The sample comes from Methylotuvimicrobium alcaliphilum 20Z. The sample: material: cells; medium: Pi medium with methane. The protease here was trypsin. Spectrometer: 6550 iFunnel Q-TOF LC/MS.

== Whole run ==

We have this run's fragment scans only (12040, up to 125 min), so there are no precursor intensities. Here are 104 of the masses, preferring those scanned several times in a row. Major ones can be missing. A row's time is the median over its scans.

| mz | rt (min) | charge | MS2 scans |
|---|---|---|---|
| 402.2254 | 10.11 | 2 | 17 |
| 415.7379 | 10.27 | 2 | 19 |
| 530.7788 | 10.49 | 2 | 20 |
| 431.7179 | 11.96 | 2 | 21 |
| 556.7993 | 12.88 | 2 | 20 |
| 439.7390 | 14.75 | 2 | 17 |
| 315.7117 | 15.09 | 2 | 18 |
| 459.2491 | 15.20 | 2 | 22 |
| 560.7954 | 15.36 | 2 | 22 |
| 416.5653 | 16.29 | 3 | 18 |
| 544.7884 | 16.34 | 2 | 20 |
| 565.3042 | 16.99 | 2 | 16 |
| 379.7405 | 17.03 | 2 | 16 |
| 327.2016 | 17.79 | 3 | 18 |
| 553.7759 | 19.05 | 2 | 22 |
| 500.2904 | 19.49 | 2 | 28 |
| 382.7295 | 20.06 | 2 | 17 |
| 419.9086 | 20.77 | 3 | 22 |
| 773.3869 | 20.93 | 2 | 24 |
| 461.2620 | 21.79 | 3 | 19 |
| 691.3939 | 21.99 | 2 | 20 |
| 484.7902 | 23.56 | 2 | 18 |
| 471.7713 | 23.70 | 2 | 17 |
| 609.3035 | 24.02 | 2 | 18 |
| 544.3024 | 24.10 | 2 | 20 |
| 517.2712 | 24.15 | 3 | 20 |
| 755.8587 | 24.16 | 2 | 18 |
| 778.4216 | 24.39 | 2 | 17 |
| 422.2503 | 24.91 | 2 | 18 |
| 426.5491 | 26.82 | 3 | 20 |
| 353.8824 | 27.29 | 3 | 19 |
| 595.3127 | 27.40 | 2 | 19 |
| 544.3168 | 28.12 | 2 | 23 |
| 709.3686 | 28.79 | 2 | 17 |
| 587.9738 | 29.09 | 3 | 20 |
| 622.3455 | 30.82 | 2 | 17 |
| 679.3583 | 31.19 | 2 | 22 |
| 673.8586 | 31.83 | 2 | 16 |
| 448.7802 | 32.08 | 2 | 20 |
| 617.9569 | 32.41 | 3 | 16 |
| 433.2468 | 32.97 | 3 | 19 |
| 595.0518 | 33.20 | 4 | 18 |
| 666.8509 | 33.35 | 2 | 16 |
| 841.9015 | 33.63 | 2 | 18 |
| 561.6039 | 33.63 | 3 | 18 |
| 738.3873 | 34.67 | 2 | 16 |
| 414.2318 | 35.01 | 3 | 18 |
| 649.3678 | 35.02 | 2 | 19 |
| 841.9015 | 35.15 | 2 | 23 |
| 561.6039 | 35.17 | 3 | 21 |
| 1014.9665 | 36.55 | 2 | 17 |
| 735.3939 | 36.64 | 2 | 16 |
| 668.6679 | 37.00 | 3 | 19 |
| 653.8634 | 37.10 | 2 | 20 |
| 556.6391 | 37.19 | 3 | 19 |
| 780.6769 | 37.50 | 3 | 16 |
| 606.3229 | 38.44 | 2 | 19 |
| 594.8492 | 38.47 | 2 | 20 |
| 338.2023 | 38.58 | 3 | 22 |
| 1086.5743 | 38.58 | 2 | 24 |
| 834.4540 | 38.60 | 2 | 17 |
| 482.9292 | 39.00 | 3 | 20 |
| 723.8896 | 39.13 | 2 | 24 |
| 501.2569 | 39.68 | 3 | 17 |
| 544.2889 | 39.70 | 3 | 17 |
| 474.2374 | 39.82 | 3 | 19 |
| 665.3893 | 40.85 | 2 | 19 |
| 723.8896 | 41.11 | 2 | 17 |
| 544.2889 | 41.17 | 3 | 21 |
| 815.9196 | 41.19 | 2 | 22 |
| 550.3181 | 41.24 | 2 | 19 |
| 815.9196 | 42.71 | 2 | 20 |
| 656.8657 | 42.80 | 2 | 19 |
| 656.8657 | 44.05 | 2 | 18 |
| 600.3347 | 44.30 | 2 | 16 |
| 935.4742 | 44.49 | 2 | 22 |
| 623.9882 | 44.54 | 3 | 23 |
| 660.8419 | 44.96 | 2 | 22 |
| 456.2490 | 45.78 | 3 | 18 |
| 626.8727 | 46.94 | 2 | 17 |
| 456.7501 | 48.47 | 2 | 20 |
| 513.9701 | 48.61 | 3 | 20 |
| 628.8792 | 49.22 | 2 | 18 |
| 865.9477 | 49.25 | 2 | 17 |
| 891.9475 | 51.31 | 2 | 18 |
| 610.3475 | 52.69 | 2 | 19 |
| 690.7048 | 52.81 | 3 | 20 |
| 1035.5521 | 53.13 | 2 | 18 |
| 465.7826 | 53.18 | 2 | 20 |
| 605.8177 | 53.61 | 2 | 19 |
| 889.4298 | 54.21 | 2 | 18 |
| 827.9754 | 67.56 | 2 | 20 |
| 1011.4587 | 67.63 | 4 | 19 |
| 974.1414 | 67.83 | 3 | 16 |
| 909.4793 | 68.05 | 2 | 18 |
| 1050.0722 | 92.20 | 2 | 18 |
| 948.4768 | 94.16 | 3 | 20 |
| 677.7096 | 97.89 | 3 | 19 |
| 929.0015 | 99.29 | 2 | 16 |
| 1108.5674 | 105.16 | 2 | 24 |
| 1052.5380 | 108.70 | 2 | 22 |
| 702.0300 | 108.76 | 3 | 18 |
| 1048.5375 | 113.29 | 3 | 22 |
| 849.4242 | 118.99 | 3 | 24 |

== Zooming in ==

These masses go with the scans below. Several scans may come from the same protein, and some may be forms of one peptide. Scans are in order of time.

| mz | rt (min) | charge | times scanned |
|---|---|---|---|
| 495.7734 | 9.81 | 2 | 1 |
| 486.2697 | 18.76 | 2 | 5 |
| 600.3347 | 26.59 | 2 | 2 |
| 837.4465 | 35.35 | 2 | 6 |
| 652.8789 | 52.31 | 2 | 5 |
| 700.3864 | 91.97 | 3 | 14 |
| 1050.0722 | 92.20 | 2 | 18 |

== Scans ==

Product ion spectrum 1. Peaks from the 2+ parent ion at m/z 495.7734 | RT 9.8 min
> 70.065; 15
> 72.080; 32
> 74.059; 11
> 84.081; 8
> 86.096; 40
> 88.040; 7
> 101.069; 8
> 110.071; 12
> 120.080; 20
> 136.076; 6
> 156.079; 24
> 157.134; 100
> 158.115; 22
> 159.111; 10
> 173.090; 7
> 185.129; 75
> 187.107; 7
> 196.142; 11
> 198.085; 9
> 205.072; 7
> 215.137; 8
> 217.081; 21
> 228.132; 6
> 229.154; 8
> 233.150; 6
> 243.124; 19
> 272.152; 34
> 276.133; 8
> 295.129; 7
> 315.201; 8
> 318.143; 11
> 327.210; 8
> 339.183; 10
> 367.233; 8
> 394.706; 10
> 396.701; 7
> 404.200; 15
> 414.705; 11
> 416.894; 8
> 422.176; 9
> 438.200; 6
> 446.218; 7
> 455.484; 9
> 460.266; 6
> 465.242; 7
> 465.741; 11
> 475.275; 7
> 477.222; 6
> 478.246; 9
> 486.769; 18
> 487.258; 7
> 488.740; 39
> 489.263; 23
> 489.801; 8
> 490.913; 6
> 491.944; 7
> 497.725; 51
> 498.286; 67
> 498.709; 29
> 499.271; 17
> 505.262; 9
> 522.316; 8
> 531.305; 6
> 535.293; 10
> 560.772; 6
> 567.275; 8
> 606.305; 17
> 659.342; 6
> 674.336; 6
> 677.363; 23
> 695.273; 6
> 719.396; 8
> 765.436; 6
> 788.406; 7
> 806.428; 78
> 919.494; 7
Peptide call: AISLTESAAK
Est. probability: 0.99
Runners-up: none
Source protein: Iron-binding protein iscA (Iron-sulfur cluster assembly protein) (iscA, G4SZJ9)
Peak annotations:
74.059 imm T
84.081 imm K-NH3
86.096 imm L/I
157.134 a2
185.129 b2
367.233 b4-H2O
486.769 parent-H2O(2+)
487.258 parent-NH3(2+)
505.262 y5
606.305 y6
719.396 y7
806.428 y8

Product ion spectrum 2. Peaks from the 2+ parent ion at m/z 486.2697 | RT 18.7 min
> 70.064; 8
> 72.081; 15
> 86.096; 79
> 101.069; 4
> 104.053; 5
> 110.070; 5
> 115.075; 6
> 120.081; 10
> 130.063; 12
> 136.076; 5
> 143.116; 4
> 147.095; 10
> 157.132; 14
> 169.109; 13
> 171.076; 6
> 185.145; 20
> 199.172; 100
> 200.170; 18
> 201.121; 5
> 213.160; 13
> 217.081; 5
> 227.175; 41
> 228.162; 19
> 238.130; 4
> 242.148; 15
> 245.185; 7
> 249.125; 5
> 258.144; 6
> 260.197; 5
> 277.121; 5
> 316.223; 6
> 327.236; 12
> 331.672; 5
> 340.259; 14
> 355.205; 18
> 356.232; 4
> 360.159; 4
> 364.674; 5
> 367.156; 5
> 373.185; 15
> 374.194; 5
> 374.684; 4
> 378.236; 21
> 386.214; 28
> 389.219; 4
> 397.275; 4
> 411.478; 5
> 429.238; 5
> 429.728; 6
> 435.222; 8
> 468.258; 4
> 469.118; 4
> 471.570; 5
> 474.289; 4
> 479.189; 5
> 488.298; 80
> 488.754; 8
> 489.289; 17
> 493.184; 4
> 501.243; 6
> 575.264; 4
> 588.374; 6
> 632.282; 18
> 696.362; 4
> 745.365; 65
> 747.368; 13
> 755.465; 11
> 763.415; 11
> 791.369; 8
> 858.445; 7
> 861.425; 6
Peptide call: IILMDPNR
Est. probability: 0.99
Runners-up: none
Source protein: NADH-quinone oxidoreductase subunit G (fdh1A, G4T2C8)
Peak annotations:
70.064 imm P
86.096 imm L/I
104.053 imm M
227.175 b2
340.259 b3
360.159 internal-LMD
364.674 y6-NH3(2+)
373.185 y6(2+)
386.214 y3
429.728 y7(2+)
501.243 y4
632.282 y5
745.365 y6
858.445 y7

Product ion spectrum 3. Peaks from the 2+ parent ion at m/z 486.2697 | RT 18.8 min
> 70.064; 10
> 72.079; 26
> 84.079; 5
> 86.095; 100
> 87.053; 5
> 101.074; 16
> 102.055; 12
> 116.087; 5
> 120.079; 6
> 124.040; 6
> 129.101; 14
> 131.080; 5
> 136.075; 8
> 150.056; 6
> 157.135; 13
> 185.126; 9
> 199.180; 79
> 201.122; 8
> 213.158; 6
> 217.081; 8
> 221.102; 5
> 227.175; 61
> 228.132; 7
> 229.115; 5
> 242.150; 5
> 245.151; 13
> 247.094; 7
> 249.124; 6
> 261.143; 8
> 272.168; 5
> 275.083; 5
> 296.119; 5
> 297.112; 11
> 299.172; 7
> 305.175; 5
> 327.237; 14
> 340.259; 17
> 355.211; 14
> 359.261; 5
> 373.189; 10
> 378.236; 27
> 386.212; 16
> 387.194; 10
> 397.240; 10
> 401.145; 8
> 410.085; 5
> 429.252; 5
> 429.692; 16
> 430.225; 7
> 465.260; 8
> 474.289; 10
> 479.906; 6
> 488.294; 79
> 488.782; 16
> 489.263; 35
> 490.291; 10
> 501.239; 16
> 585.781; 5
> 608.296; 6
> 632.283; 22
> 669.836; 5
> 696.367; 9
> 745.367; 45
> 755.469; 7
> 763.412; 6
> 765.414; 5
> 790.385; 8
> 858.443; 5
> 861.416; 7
Same precursor as scan 2 and at about the same time. The peaks in common include that scan's b2, b3, y3, y4, y5, y6, y6(2+) and y7.
Peptide call: IILMDPNR
Est. probability: 0.99
Runners-up: none
Source protein: NADH-quinone oxidoreductase subunit G (fdh1A, G4T2C8)
Peak annotations:
70.064 imm P
86.095 imm L/I
199.180 a2
227.175 b2
340.259 b3
373.189 y6(2+)
386.212 y3
501.239 y4
632.283 y5
745.367 y6
858.443 y7

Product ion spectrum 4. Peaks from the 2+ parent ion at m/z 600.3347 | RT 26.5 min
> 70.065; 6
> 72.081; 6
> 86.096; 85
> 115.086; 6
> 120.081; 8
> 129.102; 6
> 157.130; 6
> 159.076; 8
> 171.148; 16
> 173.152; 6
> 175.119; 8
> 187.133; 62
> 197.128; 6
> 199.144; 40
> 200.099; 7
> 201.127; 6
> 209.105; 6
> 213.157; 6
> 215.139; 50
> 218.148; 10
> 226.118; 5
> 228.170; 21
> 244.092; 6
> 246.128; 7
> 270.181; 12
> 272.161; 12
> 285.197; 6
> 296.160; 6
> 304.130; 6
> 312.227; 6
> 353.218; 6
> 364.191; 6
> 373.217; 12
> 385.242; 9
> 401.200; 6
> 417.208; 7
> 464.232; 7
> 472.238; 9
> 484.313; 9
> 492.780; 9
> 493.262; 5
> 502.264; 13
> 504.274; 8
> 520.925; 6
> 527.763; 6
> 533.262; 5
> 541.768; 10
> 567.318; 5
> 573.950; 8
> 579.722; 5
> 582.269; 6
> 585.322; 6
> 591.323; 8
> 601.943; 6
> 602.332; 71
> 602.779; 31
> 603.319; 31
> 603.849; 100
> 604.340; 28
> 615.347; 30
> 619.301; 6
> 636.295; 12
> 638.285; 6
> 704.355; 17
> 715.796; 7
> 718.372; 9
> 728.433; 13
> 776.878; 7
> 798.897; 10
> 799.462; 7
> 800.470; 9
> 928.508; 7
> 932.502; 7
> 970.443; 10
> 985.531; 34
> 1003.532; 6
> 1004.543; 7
Peptide call: TLGEALLEPTR
Est. probability: 0.99
Runners-up: none
Source protein: Phosphoribosylformylglycinamidine cyclo-ligase (purM, G4SUD1)
Peak annotations:
70.065 imm P
86.096 imm L/I
175.119 y1
197.128 b2-H2O
215.139 b2
272.161 b3
373.217 y3
401.200 b4
472.238 b5
493.262 y9(2+)
502.264 y4
567.318 b6-H2O
585.322 b6
591.323 parent-H2O(2+)
615.347 y5
728.433 y6
799.462 y7
928.508 y8
985.531 y9

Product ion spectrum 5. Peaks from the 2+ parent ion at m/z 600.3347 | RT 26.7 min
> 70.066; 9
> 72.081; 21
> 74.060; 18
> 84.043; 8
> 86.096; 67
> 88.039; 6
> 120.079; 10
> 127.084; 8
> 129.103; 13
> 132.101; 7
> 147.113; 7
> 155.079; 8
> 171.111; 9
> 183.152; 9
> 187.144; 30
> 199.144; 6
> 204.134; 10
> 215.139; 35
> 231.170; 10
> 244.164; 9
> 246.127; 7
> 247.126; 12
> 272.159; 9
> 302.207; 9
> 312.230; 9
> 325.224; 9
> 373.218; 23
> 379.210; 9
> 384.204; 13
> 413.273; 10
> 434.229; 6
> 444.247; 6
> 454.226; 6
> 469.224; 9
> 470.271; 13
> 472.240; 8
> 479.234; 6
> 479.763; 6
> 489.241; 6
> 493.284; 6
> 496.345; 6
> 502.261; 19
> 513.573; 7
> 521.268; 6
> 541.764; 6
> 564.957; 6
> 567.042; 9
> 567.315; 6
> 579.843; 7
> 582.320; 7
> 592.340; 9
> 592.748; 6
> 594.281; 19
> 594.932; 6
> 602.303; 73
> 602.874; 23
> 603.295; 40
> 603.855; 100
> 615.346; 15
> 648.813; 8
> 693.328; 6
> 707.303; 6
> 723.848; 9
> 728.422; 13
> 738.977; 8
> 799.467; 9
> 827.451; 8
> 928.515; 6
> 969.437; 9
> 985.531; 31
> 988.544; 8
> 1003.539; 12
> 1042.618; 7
The same precursor as scan 4 and at about the same time. Recurring here: that scan's b3, b5, y3, y4, y5, y7, y8 and y9.
Peptide call: TLGEALLEPTR
Est. probability: 0.99
Runners-up: none
Source protein: Phosphoribosylformylglycinamidine cyclo-ligase (purM, G4SUD1)
Peak annotations:
70.066 imm P
74.060 a1
84.043 imm E-H2O
86.096 imm L/I
187.144 a2
215.139 b2
244.164 a3
272.159 b3
373.218 y3
444.247 a5
454.226 b5-H2O
472.240 b5
502.261 y4
567.315 b6-H2O
615.346 y5
799.467 y7
827.451 b8
928.515 y8
985.531 y9

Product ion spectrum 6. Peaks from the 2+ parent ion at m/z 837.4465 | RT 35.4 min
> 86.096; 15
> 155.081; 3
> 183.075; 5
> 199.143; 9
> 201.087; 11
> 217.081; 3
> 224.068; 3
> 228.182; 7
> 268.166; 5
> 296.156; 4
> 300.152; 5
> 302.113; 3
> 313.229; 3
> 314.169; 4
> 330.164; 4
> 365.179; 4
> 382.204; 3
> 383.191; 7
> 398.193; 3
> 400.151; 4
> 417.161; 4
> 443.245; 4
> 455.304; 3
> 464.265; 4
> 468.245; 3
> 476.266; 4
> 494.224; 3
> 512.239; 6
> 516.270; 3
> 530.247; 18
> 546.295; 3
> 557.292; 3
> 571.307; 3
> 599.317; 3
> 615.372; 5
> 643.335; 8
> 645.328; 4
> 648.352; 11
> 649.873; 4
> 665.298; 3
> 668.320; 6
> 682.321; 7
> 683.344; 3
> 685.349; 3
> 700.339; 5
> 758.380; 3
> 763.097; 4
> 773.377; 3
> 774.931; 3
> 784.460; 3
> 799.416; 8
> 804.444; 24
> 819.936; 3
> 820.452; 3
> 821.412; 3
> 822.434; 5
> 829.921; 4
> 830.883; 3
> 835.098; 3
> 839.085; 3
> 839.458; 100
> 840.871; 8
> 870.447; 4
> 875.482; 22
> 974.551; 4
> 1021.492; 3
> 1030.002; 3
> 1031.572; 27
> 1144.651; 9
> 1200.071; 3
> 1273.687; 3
Peptide call: EALSEIGVAGVTATEVK
Est. probability: 0.99
Runners-up: none
Source protein: Nitrogen regulatory protein P-II 2 (glnK, G4T2R7)
Peak annotations:
86.096 imm L/I
183.075 b2-H2O
201.087 b2
217.081 internal-SE
296.156 b3-H2O
300.152 internal-EIG
314.169 b3
330.164 internal-LSE
383.191 b4-H2O
443.245 internal-LSEI
476.266 y4
512.239 b5-H2O
530.247 b5
643.335 b6
648.352 y6
700.339 b7
799.416 b8
804.444 y8
870.447 b9
875.482 y9
974.551 y10
1031.572 y11
1144.651 y12
1273.687 y13

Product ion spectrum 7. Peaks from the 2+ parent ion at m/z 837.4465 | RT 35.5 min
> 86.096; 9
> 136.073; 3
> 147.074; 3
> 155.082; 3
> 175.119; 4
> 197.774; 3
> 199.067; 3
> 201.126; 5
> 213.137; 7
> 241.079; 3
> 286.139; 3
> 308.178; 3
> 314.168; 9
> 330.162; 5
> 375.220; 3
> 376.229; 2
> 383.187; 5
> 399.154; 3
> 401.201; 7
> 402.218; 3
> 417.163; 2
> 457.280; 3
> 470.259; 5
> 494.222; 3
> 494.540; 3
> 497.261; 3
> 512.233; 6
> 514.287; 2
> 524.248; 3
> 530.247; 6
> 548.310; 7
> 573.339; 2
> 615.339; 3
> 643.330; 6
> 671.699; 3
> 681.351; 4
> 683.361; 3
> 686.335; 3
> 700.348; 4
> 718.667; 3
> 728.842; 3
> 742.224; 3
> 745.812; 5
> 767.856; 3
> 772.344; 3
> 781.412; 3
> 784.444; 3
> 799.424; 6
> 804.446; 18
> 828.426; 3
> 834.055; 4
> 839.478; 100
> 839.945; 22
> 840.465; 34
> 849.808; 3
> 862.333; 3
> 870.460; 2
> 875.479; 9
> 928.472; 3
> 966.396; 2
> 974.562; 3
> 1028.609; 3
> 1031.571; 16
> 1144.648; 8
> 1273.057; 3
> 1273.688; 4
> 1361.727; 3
The same precursor as scan 6 and at about the same time. Shared peaks include that scan's b8, b9, y8, y9, y10, y11, y12 and y13.
Peptide call: EALSEIGVAGVTATEVK
Est. probability: 0.99
Runners-up: none
Source protein: Nitrogen regulatory protein P-II 2 (glnK, G4T2R7)
Peak annotations:
86.096 imm L/I
314.168 b3
330.162 internal-LSE
375.220 y3
383.187 b4-H2O
401.201 b4
512.233 b5-H2O
530.247 b5
643.330 b6
700.348 b7
781.412 b8-H2O
799.424 b8
804.446 y8
870.460 b9
875.479 y9
974.562 y10
1031.571 y11
1144.648 y12
1273.688 y13

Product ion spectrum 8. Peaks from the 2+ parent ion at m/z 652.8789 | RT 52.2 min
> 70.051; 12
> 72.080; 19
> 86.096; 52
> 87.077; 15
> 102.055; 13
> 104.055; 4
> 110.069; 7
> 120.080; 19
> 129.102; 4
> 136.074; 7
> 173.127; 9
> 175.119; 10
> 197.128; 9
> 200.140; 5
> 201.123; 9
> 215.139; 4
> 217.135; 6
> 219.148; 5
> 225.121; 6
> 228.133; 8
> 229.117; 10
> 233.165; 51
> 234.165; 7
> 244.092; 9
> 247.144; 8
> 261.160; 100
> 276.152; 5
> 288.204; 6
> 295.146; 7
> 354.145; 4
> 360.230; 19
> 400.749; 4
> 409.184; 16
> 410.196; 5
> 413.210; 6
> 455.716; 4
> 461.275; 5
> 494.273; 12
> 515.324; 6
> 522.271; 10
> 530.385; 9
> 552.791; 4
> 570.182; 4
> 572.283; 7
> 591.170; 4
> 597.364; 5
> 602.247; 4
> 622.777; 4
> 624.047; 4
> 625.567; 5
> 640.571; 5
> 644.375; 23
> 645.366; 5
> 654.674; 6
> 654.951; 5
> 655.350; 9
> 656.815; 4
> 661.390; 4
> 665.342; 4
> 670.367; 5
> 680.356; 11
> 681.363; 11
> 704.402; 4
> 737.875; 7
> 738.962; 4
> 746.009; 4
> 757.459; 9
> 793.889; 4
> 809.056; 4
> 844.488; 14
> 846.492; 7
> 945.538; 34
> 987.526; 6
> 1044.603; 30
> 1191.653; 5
Peptide call: IFVTSLEQVIR
Est. probability: 0.99
Runners-up: none
Source protein: Nitrogen regulatory protein P-II 2 (glnK, G4T2R7)
Peak annotations:
72.080 imm V
86.096 imm L/I
102.055 imm E
120.080 imm F
173.127 internal-VT-CO
175.119 y1
200.140 internal-QV-CO
201.123 internal-VT
219.148 internal-FV-CO
228.133 internal-QV
233.165 a2
247.144 internal-FV
261.160 b2
288.204 y2
360.230 b3
461.275 b4
515.324 y4
644.375 y5
661.390 b6
757.459 y6
844.488 y7
945.538 y8
1044.603 y9

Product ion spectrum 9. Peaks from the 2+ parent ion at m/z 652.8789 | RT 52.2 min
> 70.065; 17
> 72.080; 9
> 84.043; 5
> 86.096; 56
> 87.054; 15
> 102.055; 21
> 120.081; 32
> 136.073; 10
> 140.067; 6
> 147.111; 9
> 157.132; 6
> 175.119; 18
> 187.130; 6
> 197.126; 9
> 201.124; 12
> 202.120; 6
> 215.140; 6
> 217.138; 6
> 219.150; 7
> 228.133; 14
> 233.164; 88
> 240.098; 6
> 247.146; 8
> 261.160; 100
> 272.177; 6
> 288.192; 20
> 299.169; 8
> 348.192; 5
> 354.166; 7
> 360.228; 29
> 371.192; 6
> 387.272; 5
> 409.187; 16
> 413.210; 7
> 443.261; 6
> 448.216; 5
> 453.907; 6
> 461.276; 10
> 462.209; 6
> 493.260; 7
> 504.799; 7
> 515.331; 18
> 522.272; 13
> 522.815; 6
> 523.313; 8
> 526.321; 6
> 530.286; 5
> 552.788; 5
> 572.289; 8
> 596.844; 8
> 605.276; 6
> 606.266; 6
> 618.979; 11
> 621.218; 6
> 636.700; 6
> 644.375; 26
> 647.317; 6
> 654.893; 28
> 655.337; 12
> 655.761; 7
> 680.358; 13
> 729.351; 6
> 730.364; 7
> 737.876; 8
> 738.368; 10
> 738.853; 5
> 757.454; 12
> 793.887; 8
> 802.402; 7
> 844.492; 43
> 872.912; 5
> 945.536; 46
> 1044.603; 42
The same precursor as scan 8 and at about the same time. Recurring here: that scan's b4, y1, y4, y5, y6, y7, y8 and y9.
Peptide call: IFVTSLEQVIR
Est. probability: 0.99
Runners-up: none
Source protein: Nitrogen regulatory protein P-II 2 (glnK, G4T2R7)
Peak annotations:
72.080 imm V
84.043 imm E-H2O
86.096 imm L/I
102.055 imm E
120.081 imm F
175.119 y1
201.124 internal-VT
219.150 internal-FV-CO
228.133 internal-QV
233.164 a2
247.146 internal-FV
261.160 b2
348.192 internal-FVT
360.228 b3
371.192 internal-LEQ
387.272 y3
443.261 b4-H2O
461.276 b4
515.331 y4
644.375 y5
757.454 y6
844.492 y7
945.536 y8
1044.603 y9

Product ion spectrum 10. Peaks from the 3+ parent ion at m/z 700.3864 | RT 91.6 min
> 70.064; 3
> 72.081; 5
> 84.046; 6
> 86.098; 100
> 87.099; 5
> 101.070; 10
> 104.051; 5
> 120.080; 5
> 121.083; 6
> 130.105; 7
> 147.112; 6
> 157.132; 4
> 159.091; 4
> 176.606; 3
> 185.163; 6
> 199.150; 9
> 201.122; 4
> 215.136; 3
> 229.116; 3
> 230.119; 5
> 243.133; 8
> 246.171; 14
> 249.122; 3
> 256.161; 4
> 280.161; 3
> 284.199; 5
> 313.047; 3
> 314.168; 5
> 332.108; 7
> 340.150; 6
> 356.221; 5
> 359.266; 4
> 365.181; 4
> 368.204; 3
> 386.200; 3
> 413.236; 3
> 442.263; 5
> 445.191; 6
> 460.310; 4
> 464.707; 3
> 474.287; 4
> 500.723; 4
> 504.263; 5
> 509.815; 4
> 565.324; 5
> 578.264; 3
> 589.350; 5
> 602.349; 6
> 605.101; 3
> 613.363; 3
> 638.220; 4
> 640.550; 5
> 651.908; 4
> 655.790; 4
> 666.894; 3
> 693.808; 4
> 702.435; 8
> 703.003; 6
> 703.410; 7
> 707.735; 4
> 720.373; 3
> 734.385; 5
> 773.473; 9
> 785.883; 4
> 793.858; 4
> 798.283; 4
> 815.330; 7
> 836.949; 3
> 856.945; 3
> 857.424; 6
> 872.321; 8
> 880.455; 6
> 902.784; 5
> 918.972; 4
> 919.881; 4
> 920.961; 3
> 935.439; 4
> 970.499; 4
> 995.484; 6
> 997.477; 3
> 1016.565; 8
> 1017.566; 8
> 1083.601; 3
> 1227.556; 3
Peptide call: LEIAVSDEILDQAIETIVK
Est. probability: 0.99
Runners-up: none
Source protein: Nitrogen regulatory protein P-II 2 (glnK, G4T2R7)
Peak annotations:
72.081 imm V
86.098 imm L/I
101.070 imm Q
147.112 y1
215.136 a2
243.133 b2
314.168 internal-EIA
332.108 internal-SDE
356.221 b3
359.266 y3
413.236 internal-EIAV
442.263 y8-H2O(2+)
445.191 internal-SDEI
460.310 y4
565.324 y10(2+)
589.350 y5
613.363 b6
702.435 y6
773.473 y7
836.949 y15(2+)
857.424 b8
970.499 b9
1016.565 y9
1017.566 y9 iso1
1083.601 b10

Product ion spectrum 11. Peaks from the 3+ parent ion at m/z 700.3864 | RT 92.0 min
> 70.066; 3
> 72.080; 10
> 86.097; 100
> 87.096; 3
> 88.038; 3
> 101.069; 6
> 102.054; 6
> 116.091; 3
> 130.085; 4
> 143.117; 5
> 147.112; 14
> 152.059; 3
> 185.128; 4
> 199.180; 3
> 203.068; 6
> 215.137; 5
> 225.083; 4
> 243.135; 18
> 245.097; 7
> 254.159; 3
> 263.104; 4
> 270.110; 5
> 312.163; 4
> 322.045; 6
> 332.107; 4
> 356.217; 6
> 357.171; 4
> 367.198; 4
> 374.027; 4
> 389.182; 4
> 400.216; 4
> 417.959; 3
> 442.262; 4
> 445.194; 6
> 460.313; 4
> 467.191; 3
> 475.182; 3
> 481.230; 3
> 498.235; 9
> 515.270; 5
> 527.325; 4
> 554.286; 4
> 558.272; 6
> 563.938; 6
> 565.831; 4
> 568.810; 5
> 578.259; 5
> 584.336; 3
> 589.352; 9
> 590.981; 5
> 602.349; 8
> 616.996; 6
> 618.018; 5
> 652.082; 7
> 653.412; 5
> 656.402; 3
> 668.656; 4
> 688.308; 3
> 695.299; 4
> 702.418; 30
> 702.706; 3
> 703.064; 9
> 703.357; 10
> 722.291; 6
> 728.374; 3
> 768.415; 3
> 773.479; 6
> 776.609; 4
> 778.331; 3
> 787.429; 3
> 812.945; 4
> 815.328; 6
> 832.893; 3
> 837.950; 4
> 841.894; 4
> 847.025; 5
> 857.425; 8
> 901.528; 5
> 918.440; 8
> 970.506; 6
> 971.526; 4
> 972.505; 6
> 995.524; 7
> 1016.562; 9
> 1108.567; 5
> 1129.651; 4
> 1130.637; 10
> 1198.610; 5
Same precursor as scan 10 and at about the same time. Shared peaks include scan 10's b3, b8, b9, y1, y4, y5, y7 and y9.
Peptide call: LEIAVSDEILDQAIETIVK
Est. probability: 0.99
Runners-up: none
Source protein: Nitrogen regulatory protein P-II 2 (glnK, G4T2R7)
Peak annotations:
72.080 imm V
86.097 imm L/I
88.038 imm D
102.054 imm E
130.085 y1-NH3
147.112 y1
215.137 a2
243.135 b2
332.107 internal-SDE
356.217 b3
442.262 y8-H2O(2+)
445.194 internal-SDEI
460.313 y4
589.352 y5
728.374 b7
773.479 y7
787.429 y14(2+)
857.425 b8
901.528 y8
970.506 b9
1016.562 y9
1129.651 y10
1198.610 b11

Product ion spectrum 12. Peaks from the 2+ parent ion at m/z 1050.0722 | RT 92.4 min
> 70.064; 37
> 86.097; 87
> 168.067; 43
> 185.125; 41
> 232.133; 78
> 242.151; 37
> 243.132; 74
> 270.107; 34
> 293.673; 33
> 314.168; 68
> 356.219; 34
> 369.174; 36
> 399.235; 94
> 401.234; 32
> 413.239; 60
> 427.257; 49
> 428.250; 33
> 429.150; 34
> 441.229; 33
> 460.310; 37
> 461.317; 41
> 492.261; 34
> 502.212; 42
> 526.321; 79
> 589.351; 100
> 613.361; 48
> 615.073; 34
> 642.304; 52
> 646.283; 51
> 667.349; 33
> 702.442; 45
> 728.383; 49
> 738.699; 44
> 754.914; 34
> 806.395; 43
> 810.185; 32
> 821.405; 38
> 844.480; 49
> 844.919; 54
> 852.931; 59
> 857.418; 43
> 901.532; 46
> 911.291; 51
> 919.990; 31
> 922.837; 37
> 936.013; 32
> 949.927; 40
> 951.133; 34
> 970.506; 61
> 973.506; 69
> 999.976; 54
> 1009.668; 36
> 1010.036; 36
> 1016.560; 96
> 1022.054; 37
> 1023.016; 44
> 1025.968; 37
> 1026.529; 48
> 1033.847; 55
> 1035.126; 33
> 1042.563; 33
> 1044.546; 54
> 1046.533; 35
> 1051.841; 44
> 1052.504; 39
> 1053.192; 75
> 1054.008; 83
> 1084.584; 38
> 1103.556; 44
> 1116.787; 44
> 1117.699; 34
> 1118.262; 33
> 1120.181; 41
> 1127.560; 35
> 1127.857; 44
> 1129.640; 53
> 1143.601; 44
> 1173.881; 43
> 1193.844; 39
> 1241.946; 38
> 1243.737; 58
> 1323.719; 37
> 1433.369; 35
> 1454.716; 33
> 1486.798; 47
The same neutral mass as scan 10, in a different charge state. The peaks in common include scan 10's b3, b6, b8, b9, y4, y5, y6 and y9.
Peptide call: LEIAVSDEILDQAIETIVK
Est. probability: 0.99
Runners-up: none
Source protein: Nitrogen regulatory protein P-II 2 (glnK, G4T2R7)
Peak annotations:
86.097 imm L/I
243.132 b2
314.168 internal-EIA
356.219 b3
413.239 internal-EIAV
427.257 b4
460.310 y4
526.321 b5
589.351 y5
613.361 b6
702.442 y6
728.383 b7
857.418 b8
901.532 y8
970.506 b9
1016.560 y9
1129.640 y10
1486.798 y13

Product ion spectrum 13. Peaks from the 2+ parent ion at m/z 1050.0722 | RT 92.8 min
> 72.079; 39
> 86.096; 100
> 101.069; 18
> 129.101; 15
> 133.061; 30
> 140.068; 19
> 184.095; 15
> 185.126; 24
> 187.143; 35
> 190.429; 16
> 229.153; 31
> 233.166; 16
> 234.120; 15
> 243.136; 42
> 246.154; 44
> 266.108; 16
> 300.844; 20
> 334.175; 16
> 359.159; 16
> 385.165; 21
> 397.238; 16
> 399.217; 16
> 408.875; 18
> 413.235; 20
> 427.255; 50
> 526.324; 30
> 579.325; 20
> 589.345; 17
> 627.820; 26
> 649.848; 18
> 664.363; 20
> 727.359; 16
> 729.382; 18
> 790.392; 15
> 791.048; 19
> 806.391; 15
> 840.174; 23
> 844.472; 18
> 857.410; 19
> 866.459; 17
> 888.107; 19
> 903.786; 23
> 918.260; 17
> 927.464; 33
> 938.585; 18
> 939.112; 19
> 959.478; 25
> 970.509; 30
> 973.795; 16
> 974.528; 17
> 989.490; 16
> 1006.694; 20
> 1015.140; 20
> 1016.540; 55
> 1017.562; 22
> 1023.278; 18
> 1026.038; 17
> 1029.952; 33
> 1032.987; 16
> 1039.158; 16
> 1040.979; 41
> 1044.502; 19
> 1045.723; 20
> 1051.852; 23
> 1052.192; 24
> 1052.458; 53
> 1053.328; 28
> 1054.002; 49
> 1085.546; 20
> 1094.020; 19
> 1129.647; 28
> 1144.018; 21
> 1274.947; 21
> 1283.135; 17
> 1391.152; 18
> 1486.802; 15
Same precursor as scan 12 and at about the same time. Recurring here: scan 12's b2, b4, b5, b9, y10 and y13.
Peptide call: LEIAVSDEILDQAIETIVK
Est. probability: 0.90
Runners-up: none
Source protein: Nitrogen regulatory protein P-II 2 (glnK, G4T2R7)
Peak annotations:
72.079 imm V
86.096 imm L/I
101.069 imm Q
129.101 y1-H2O
229.153 y2-NH3
243.136 b2
427.255 b4
526.324 b5
970.509 b9
1129.647 y10
1486.802 y13

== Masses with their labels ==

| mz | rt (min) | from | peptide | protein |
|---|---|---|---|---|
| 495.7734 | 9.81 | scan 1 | AISLTESAAK | iscA |
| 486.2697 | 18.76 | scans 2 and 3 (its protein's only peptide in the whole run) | IILMDPNR | fdh1A (rests on one peptide) |
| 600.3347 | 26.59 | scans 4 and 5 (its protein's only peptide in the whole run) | TLGEALLEPTR | purM (rests on one peptide) |
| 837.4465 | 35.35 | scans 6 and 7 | EALSEIGVAGVTATEVK | glnK |
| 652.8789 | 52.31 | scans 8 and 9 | IFVTSLEQVIR | glnK |
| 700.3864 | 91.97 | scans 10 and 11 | LEIAVSDEILDQAIETIVK | glnK |
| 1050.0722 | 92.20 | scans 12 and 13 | LEIAVSDEILDQAIETIVK | glnK |

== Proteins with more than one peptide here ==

- Scans 6, 7, 8, 9, 10, 11, 12 and 13: 3 peptides of Nitrogen regulatory protein P-II 2 (glnK, G4T2R7). These scans cover residues 18-34, 61-79 and 91-101 of its 112 residues.